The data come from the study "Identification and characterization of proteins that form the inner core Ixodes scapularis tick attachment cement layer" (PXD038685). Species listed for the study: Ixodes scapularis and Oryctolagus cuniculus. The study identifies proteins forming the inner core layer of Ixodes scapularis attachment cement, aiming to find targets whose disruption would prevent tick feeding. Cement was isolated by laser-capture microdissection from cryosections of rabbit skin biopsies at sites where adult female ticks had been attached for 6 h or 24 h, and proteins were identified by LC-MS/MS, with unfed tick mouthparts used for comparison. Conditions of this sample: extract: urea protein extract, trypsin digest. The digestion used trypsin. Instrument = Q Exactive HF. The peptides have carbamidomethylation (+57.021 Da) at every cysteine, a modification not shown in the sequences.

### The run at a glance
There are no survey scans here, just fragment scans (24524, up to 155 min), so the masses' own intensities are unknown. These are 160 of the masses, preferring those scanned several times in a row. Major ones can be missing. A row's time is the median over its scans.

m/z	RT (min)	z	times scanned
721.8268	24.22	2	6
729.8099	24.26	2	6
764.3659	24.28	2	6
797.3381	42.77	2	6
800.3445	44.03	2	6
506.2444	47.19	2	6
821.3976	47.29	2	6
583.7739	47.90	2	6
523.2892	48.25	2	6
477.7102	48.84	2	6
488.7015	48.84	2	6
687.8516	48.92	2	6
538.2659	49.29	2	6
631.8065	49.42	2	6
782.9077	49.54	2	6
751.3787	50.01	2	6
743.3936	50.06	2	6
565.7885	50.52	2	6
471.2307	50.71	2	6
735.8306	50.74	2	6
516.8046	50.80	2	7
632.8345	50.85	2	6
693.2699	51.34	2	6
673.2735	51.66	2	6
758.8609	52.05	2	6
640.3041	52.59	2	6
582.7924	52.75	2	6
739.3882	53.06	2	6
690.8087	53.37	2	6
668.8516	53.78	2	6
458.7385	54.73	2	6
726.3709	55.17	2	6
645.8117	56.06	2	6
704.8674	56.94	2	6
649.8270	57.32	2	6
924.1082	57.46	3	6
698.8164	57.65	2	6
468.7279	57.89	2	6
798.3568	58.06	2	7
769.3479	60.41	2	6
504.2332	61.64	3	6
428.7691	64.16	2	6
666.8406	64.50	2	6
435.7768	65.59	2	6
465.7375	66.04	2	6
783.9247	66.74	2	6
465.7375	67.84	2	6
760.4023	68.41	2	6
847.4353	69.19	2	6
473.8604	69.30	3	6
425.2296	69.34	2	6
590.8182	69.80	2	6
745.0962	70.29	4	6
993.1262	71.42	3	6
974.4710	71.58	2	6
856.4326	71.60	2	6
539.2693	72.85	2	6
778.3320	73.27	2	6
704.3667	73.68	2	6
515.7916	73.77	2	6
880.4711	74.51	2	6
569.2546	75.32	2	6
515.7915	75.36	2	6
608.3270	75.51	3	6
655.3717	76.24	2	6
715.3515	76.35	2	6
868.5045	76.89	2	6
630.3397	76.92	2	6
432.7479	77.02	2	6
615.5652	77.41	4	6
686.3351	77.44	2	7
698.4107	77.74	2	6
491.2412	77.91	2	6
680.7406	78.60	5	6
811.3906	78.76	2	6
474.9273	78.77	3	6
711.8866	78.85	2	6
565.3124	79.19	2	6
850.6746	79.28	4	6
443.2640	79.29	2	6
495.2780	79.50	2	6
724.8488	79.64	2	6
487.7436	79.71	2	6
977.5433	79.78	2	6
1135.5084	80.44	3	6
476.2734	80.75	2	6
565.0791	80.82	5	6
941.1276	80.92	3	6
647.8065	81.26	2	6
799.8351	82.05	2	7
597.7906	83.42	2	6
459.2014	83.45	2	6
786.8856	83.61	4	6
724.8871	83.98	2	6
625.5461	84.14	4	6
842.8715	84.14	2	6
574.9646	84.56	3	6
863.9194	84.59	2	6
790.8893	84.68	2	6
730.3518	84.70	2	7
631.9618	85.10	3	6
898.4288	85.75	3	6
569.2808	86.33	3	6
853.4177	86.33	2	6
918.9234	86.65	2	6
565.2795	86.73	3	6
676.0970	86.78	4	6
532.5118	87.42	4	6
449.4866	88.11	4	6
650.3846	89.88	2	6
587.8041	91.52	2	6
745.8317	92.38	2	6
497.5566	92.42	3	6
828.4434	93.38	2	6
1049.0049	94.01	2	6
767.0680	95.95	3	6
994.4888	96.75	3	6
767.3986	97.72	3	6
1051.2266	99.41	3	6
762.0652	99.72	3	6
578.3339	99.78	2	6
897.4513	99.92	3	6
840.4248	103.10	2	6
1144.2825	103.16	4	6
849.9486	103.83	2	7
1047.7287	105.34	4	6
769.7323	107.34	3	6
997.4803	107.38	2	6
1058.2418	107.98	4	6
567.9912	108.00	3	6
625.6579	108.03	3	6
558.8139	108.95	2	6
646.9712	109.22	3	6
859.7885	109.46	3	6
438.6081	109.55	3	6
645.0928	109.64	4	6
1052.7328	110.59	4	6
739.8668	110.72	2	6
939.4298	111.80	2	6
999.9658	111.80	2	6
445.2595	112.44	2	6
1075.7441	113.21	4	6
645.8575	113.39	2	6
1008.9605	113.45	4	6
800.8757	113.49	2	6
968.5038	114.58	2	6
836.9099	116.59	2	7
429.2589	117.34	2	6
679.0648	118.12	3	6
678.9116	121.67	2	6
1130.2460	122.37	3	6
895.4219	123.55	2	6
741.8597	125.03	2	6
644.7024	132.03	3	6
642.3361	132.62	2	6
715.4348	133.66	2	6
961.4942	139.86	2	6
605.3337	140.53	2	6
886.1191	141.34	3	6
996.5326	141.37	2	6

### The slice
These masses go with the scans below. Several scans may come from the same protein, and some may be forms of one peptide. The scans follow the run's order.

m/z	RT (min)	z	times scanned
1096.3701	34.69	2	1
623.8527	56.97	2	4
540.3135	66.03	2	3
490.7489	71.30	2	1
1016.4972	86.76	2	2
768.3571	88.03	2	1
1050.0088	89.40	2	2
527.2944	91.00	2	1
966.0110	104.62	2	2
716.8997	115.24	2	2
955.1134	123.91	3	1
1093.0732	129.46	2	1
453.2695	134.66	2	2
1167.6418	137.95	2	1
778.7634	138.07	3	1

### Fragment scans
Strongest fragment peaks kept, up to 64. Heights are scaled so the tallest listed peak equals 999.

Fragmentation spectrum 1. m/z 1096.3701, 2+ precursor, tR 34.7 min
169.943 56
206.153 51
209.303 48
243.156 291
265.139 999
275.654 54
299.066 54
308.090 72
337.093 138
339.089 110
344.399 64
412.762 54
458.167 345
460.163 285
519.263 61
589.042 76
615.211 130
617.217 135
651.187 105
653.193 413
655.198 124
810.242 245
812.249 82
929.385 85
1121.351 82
Peptide: none found

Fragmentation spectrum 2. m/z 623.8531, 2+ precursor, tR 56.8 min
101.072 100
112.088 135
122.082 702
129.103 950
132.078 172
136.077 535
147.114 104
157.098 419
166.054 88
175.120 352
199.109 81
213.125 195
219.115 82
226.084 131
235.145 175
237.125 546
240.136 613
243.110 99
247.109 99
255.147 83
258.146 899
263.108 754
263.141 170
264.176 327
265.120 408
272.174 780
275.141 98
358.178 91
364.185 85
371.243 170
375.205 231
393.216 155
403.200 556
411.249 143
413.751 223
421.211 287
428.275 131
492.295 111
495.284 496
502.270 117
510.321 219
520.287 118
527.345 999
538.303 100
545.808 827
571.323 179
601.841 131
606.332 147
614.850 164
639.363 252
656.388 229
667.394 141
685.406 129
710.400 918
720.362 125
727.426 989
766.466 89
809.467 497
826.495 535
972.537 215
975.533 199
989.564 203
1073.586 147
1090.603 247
Peptide: [Carbamyl]-LTYAARANPVK (prob. 40%)
Peaks accounted for:
112.09,Imm-R-17
129.10,a1
136.08,Imm-Y
147.11,y1
157.10,b1
237.13,internal TY-28
240.14,b2-18
247.11,internal TY-18
258.15,b2
265.12,internal TY
393.22,a3
403.20,b3-18
413.75,y8^2
421.21,b3
495.28,y9^2
545.81,y10^2
614.85,precursor-18^2
667.39,y6-17
809.47,y8-17
826.50,y8
972.54,y9-17
989.56,y9
1073.59,y10-17
1090.60,y10

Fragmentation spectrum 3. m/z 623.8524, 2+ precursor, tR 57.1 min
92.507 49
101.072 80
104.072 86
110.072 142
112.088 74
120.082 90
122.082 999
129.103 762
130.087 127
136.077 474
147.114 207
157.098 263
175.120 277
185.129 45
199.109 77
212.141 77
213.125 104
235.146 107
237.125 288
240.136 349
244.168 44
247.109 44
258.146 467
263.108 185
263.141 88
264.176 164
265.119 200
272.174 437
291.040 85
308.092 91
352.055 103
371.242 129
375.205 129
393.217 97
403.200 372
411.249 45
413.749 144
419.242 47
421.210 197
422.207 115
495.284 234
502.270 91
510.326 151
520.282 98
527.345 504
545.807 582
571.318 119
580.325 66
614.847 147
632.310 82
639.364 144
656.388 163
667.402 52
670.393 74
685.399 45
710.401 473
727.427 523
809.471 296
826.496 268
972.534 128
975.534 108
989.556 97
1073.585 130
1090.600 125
Peptide: [Carbamyl]-LTYAARANPVK (prob. 40%)
Peaks accounted for:
112.09,Imm-R-17
129.10,a1
130.09,y1-17
136.08,Imm-Y
147.11,y1
157.10,b1
237.13,internal TY-28
240.14,b2-18
247.11,internal TY-18
258.15,b2
265.12,internal TY
393.22,a3
403.20,b3-18
413.75,y8^2
421.21,b3
495.28,y9^2
545.81,y10^2
614.85,precursor-18^2
667.40,y6-17
809.47,y8-17
826.50,y8
972.53,y9-17
989.56,y9
1073.59,y10-17
1090.60,y10

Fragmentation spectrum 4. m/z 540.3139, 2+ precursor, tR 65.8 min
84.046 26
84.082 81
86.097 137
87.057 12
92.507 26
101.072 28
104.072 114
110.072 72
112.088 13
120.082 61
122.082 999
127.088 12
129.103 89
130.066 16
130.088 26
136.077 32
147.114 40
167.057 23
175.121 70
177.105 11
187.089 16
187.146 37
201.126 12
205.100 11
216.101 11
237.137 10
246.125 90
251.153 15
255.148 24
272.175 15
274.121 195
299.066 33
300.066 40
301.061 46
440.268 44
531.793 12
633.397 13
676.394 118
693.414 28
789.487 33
Peptide: SWLPRPAPR (prob. 99%)
Peaks accounted for:
86.10,Imm-L/I
112.09,Imm-R-17
175.12,y1
246.13,a2
255.15,y2-17
272.18,y2
274.12,b2
440.27,y4
531.79,precursor-17^2
676.39,y6-17
693.41,y6
789.49,y7-17

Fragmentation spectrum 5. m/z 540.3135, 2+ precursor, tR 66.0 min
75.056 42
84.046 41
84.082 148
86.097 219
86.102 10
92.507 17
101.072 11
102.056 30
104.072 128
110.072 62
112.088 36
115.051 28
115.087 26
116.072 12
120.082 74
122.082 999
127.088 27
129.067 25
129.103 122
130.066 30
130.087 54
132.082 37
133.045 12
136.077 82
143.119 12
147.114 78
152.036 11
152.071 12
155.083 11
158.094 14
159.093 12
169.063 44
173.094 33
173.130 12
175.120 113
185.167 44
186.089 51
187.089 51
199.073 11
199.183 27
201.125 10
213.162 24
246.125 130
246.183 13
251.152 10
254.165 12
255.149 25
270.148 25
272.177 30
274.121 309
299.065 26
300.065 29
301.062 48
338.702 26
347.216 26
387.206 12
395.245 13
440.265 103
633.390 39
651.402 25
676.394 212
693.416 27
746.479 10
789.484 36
The same precursor as scan 4 and at about the same time. The peaks in common include that scan's b2, y1, y2, y4 and y6.
Peptide: SWLPRPAPR (prob. 99%)
Peaks accounted for:
86.10,Imm-L/I
112.09,Imm-R-17
158.09,y1-17
159.09,Imm-W
175.12,y1
246.13,a2
254.17,y2-18
255.15,y2-17
272.18,y2
274.12,b2
338.70,y6-17^2
347.22,y6^2
387.21,b3
395.25,y7-17^2
440.27,y4
676.39,y6-17
693.42,y6
789.48,y7-17

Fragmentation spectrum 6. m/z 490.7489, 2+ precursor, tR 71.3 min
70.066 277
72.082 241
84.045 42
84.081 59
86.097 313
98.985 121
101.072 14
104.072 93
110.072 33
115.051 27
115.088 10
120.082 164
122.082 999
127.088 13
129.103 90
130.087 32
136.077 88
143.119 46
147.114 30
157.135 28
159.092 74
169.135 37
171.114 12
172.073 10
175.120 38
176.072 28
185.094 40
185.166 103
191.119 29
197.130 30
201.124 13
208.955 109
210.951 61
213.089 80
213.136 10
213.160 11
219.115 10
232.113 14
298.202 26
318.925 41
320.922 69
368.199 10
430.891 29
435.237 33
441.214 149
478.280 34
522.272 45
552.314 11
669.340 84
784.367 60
Peptide: VPDFSPYR (prob. 99%)
Peaks accounted for:
70.07,Imm-P
72.08,Imm-V
120.08,Imm-F
136.08,Imm-Y
169.14,a2
175.12,y1
197.13,b2
435.24,y3
441.21,y7^2
522.27,y4
669.34,y5
784.37,y6

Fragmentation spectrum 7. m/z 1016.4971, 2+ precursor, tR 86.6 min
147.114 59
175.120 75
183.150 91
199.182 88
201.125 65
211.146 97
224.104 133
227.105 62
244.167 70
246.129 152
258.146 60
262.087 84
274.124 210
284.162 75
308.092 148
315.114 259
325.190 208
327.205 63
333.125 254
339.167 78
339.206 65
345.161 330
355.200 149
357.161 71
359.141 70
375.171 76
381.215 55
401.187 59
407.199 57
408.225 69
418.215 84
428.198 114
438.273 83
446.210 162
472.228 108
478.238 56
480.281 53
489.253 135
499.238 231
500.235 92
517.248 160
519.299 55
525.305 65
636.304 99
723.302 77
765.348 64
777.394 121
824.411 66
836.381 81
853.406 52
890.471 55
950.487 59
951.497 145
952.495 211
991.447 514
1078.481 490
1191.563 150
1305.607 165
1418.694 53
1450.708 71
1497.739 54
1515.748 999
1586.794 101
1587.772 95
Peptide: ATCLAPLNLSPEESAAMEK (prob. 75%)
Peaks accounted for:
147.11,y1
183.15,internal PL-28
201.13,internal LS
211.15,internal PL
227.11,internal PE
246.13,internal CL-28
258.15,y2-18
262.09,internal TC
274.12,internal CL
315.11,b3-18
325.19,internal PLN
333.13,b3
345.16,internal CLA
357.16,internal TCL-18
375.17,internal TCL
407.20,y3
418.22,a4
428.20,b4-18
438.27,internal PLNL
446.21,b4
478.24,y4
489.25,a5
499.24,b5-18
517.25,b5
525.31,internal PLNLS
636.30,y6
765.35,y7
824.41,b8-17
991.45,y9
1078.48,y10
1191.56,y11
1305.61,y12
1418.69,y13
1497.74,y14-18
1515.75,y14
1586.79,y15

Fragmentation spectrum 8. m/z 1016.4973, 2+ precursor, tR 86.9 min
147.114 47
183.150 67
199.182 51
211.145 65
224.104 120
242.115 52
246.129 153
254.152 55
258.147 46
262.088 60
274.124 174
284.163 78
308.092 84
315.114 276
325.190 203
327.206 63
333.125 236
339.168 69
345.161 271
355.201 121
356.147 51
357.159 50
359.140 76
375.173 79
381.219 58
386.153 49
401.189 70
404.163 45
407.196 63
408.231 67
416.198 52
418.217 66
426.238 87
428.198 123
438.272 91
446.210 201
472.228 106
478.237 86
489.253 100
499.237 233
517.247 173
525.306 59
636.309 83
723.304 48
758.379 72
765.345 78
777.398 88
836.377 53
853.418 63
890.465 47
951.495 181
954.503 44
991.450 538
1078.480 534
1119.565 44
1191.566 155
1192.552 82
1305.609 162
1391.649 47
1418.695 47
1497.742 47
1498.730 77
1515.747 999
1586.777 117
Peptide: ATCLAPLNLSPEESAAMEK (prob. 75%)
Peaks accounted for:
147.11,y1
183.15,internal PL-28
211.15,internal PL
246.13,internal CL-28
258.15,y2-18
262.09,internal TC
274.12,internal CL
315.11,b3-18
325.19,internal PLN
333.13,b3
345.16,internal CLA
356.15,internal PEE
357.16,internal TCL-18
375.17,internal TCL
407.20,y3
418.22,a4
428.20,b4-18
438.27,internal PLNL
446.21,b4
478.24,y4
489.25,a5
499.24,b5-18
517.25,b5
525.31,internal PLNLS
636.31,y6
758.38,y14^2
765.35,y7
991.45,y9
1078.48,y10
1191.57,y11
1305.61,y12
1418.70,y13
1497.74,y14-18
1498.73,y14-17
1515.75,y14
1586.78,y15

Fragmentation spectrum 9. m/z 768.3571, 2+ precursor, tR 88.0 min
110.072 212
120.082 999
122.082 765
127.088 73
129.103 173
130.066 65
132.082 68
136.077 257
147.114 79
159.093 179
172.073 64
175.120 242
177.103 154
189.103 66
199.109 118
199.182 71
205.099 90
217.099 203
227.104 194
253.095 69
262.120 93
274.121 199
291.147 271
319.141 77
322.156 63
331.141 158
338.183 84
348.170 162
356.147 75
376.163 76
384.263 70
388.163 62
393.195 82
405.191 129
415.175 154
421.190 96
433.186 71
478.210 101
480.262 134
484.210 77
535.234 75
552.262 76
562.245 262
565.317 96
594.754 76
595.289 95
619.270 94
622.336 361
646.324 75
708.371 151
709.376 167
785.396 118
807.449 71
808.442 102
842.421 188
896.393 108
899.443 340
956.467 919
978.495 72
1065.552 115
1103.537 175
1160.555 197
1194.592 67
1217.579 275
Peptide: unassigned

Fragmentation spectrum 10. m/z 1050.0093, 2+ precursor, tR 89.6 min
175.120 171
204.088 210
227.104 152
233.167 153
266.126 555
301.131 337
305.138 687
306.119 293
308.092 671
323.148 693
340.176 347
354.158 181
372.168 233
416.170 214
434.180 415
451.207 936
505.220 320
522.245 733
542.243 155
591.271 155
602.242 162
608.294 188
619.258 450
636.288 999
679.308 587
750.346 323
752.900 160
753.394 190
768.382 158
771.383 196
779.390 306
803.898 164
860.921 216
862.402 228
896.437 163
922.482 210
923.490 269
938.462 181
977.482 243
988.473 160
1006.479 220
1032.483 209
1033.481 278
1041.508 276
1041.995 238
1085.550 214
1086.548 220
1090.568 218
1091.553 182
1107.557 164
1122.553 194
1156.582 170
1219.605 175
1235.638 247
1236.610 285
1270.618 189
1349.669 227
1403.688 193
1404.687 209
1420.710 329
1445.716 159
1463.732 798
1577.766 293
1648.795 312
Peptide: no reliable match

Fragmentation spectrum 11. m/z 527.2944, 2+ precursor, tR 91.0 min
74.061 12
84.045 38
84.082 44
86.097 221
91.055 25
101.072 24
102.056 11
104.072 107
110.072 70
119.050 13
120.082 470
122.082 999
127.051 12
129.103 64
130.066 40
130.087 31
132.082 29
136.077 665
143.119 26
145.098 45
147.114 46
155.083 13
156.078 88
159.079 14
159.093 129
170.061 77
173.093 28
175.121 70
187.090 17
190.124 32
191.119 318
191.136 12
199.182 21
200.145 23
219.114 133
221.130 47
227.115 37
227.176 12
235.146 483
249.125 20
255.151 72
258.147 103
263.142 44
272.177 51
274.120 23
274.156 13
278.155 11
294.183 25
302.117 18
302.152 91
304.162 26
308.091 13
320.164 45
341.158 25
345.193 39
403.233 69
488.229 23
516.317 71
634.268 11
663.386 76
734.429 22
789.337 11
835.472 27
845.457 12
Peptide: AFTAFIVER (prob. 99%)
Peaks accounted for:
74.06,Imm-T
84.05,Imm-E-18
86.10,Imm-L/I
102.06,Imm-E
120.08,Imm-F
175.12,y1
191.12,a2
219.11,b2
302.15,b3-18
304.16,y2
320.16,b3
403.23,y3
516.32,y4
663.39,y5
734.43,y6
835.47,y7

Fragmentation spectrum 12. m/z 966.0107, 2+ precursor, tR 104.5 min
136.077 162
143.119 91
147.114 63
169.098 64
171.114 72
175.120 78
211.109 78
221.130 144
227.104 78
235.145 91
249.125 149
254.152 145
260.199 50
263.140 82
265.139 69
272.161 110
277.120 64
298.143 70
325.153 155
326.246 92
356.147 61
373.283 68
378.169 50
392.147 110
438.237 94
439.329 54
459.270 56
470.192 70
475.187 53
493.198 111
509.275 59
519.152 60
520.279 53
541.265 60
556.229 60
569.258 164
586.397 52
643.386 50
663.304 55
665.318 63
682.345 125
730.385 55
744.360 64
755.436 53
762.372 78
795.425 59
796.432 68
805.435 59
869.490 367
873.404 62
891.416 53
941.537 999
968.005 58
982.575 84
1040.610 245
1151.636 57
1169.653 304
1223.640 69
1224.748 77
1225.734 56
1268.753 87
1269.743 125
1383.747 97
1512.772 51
Peptide: GITFEDVEVPEENVLLK (prob. 99%)
Peaks accounted for:
143.12,a2
147.11,y1
171.11,b2
221.13,internal TF-28
227.10,internal PE
249.13,internal TF
254.15,b3-18
260.20,y2
272.16,b3
277.12,internal FE
326.25,internal VLL
356.15,internal PEE
373.28,y3
378.17,internal TFE
392.15,internal FED
470.19,internal PEEN
493.20,internal TFED
569.26,internal PEENV
586.40,y5
663.30,b6
682.35,internal PEENVL
744.36,b7-18
762.37,b7
873.40,b8-18
891.42,b8
941.54,y8
1040.61,y9
1151.64,y10-18
1169.65,y10
1383.75,y12

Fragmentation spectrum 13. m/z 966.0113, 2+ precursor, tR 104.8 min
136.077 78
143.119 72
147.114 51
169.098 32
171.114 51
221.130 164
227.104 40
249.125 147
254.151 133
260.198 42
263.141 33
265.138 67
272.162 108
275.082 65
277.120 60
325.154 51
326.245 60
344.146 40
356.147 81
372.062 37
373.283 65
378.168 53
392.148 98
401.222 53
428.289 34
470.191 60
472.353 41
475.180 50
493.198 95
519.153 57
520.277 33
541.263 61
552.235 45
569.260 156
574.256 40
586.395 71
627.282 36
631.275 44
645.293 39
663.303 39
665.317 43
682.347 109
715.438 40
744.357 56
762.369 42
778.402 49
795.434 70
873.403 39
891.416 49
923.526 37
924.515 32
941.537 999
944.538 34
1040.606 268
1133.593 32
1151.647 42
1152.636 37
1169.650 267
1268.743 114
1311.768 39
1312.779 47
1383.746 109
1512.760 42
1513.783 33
The same precursor as scan 12 and at about the same time. Shared peaks include that scan's y1, y2, y3, y5, y8, y9, y10 and y12.
Peptide: GITFEDVEVPEENVLLK (prob. 99%)
Peaks accounted for:
143.12,a2
147.11,y1
171.11,b2
221.13,internal TF-28
227.10,internal PE
249.13,internal TF
254.15,b3-18
260.20,y2
272.16,b3
277.12,internal FE
326.25,internal VLL
344.15,internal EDV
356.15,internal PEE
373.28,y3
378.17,internal TFE
392.15,internal FED
401.22,b4-18
470.19,internal PEEN
472.35,y4
493.20,internal TFED
569.26,internal PEENV
586.40,y5
645.29,b6-18
663.30,b6
682.35,internal PEENVL
715.44,y6
744.36,b7-18
762.37,b7
873.40,b8-18
891.42,b8
923.53,y8-18
924.52,y8-17
941.54,y8
1040.61,y9
1151.65,y10-18
1169.65,y10
1383.75,y12

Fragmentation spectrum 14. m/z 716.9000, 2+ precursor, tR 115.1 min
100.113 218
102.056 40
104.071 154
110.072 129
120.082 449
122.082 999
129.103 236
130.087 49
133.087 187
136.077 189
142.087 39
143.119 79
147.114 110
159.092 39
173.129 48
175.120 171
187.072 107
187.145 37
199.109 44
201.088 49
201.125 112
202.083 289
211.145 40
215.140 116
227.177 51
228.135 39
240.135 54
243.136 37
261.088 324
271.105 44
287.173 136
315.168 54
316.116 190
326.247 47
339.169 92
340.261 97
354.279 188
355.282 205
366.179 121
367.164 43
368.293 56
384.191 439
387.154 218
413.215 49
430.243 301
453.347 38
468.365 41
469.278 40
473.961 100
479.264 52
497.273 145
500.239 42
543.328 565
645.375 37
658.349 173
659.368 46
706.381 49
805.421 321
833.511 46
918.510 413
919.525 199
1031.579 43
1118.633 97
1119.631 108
Peptide: SGGLSILFDLPSAR (prob. 99%)
Peaks accounted for:
120.08,Imm-F
175.12,y1
202.08,b3
228.14,internal GGL
287.17,a4
315.17,b4
384.19,b5-18
413.22,y4-17
430.24,y4
497.27,b6-18
543.33,y5
805.42,y7
918.51,y8
1118.63,y10
1119.63,y10 isotope

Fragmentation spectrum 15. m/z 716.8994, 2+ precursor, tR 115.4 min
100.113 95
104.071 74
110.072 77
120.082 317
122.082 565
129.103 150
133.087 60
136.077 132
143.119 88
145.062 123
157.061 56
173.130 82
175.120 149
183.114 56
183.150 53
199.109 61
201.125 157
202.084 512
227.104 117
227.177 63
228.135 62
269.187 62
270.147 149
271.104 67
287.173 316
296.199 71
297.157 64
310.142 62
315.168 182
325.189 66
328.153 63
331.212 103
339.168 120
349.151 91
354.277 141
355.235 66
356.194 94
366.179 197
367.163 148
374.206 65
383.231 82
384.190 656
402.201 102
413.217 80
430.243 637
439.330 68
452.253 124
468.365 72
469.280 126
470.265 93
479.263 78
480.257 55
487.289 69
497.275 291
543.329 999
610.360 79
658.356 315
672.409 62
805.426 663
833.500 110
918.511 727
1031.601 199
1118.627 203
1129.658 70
Same precursor as scan 14 and at about the same time. Shared peaks include that scan's b3, b4, y1, y4, y5, y7, y8 and y10.
Peptide: SGGLSILFDLPSAR (prob. 99%)
Peaks accounted for:
120.08,Imm-F
145.06,b2
173.13,internal LS-28
175.12,y1
183.11,internal LS-18
201.13,internal LS
202.08,b3
227.18,internal IL
228.14,internal GGL
287.17,a4
297.16,b4-18
315.17,b4
374.21,a5
384.19,b5-18
402.20,b5
413.22,y4-17
430.24,y4
497.28,b6-18
543.33,y5
610.36,b7-18
658.36,y6
805.43,y7
918.51,y8
1031.60,y9
1118.63,y10

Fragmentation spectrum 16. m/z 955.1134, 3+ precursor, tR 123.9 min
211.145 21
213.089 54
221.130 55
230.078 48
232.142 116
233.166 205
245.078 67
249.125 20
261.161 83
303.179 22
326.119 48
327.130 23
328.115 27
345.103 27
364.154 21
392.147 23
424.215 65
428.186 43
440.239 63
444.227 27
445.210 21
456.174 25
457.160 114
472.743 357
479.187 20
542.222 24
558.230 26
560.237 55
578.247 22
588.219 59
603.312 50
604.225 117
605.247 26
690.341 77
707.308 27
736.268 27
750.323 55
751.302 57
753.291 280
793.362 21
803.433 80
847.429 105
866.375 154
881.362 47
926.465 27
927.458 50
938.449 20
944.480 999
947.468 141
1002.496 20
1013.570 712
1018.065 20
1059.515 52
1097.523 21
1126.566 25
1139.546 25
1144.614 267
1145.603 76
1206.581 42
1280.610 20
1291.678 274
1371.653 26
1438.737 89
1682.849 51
Peptide: LFNDDFGSSFLDGELFDPPFYHQR (prob. 90%)
Peaks accounted for:
233.17,a2
261.16,b2
303.18,y2
424.22,y6^2
440.24,y3
472.74,y7^2
603.31,y4
847.43,y6
927.46,y7-17
944.48,y7
1059.52,y8
1206.58,y9

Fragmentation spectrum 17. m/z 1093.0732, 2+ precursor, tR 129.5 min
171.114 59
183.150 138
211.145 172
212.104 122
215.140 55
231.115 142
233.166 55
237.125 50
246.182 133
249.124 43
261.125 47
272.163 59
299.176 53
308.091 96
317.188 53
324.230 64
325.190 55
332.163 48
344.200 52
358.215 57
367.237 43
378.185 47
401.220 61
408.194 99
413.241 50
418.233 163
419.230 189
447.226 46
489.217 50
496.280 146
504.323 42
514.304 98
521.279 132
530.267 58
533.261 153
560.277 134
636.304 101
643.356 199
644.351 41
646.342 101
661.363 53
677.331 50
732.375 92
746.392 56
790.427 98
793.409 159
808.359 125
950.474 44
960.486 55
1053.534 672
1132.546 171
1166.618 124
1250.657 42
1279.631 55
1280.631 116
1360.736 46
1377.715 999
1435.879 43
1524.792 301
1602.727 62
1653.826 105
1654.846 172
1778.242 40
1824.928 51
Peptide: FTLGLEFPNLPYFIDGDVK (prob. 99%)
Peaks accounted for:
171.11,internal LG
183.15,internal LP-28
211.15,internal LP
212.10,internal PN
215.14,internal TL
231.12,b2-18
246.18,y2
249.12,b2
261.13,internal PY
272.16,internal TLG
325.19,internal PNL
344.20,b3-18
401.22,b4-18
408.19,internal PYF
413.24,internal LGLE
418.23,y4
419.23,b4
447.23,internal GLEF
514.30,b5-18
521.28,internal LPYF
533.26,y5
636.30,internal PYFID
643.36,b6-18
646.34,y6
661.36,b6
732.38,internal PNLPYF
790.43,b7-18
793.41,y7
960.49,y17-17^2
1053.53,y9
1166.62,y10
1377.72,y12
1524.79,y13
1653.83,y14
1824.93,b16

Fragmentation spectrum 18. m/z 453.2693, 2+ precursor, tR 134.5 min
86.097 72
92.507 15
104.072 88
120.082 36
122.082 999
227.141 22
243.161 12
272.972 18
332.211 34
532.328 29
Peptide: [Acetyl]-ALFPLFR (prob. 45%)
Peaks accounted for:
86.10,Imm-L/I
120.08,Imm-F
227.14,b2
532.33,y4

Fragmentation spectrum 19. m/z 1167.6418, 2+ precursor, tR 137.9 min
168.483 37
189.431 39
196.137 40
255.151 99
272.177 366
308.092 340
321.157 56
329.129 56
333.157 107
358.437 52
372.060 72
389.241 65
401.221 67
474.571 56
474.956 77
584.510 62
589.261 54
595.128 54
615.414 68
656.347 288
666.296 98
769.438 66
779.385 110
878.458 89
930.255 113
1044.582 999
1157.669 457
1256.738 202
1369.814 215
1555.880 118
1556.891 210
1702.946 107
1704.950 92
Peptide: WIFGQFGELVLPACTLLLEK (prob. 90%)
Peaks accounted for:
272.18,a2
329.13,internal PAC
333.16,internal FGQ
389.24,y3
615.41,y5
656.35,internal PACTLL
769.44,y14-18^2
779.39,b6
1044.58,y9
1157.67,y10
1256.74,y11
1369.81,y12
1555.88,y14
1556.89,y14 isotope
1702.95,y15

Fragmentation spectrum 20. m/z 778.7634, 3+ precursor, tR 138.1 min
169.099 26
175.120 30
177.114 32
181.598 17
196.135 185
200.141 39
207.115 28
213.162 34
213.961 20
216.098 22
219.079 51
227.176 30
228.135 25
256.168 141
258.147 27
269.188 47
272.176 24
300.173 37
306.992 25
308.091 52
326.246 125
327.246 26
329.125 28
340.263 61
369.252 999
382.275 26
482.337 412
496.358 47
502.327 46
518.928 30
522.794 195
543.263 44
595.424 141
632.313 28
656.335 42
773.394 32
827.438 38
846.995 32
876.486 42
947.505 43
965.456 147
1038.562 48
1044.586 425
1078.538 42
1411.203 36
Peptide: WIFGQFGELVLPACTLLLEK (prob. 90%)
Peaks accounted for:
258.15,y2-18
272.18,a2
300.17,b2
326.25,internal LVL
340.26,internal LLL
502.33,y4
522.79,y9^2
543.26,internal PACTL
632.31,b5
876.49,y7
947.51,y8
965.46,b8
1044.59,y9
1078.54,b9

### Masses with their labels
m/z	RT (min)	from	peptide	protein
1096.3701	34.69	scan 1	not assigned	-
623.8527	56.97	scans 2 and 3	[Carbamyl]-LTYAARANPVK (only a guess)	Putative transglutaminase/protease-like logues (A0A4D5RLB9), if the peptide is right
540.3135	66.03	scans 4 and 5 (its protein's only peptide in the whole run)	SWLPRPAPR	Secreted protein, putative (B7PY90) (rests on one peptide)
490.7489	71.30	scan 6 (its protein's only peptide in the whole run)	VPDFSPYR	Putative ubiquinol cytochrome c reductase subunit rip1 (A0A4D5RQV8) (rests on one peptide)
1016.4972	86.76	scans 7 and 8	ATCLAPLNLSPEESAAMEK (uncertain)	-
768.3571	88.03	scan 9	not assigned	-
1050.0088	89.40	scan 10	not assigned	-
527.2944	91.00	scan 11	AFTAFIVER	medium-chain acyl-CoA dehydrogenase (A0A4D5RBD9)
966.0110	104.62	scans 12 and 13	GITFEDVEVPEENVLLK	medium-chain acyl-CoA dehydrogenase (A0A4D5RBD9)
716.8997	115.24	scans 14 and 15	SGGLSILFDLPSAR	Putative transglutaminase/protease-like logues (A0A4D5RLB9)
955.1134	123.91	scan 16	LFNDDFGSSFLDGELFDPPFYHQR	Putative heat shock-related protein (Q4PM52)
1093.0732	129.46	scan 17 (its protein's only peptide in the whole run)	FTLGLEFPNLPYFIDGDVK	glutathione transferase (A0A4D5S3A4) (rests on one peptide)
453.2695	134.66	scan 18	[Acetyl]-ALFPLFR (only a guess)	Putative heat shock-related protein (Q4PM52), if the peptide is right
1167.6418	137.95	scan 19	WIFGQFGELVLPACTLLLEK	Putative transglutaminase/protease-like logues (A0A4D5RLB9)
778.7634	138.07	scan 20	WIFGQFGELVLPACTLLLEK	Putative transglutaminase/protease-like logues (A0A4D5RLB9)

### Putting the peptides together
- Scans 11, 12 and 13: 2 peptides of medium-chain acyl-CoA dehydrogenase (A0A4D5RBD9). These scans cover residues 243-251 and 274-290 of its 445 residues.
- Scans 14, 15, 19 and 20: 2 peptides of Putative transglutaminase/protease-like logues (A0A4D5RLB9). These scans cover residues 320-339 and 604-617 of its 831 residues. Scans 2 and 3 may belong here too.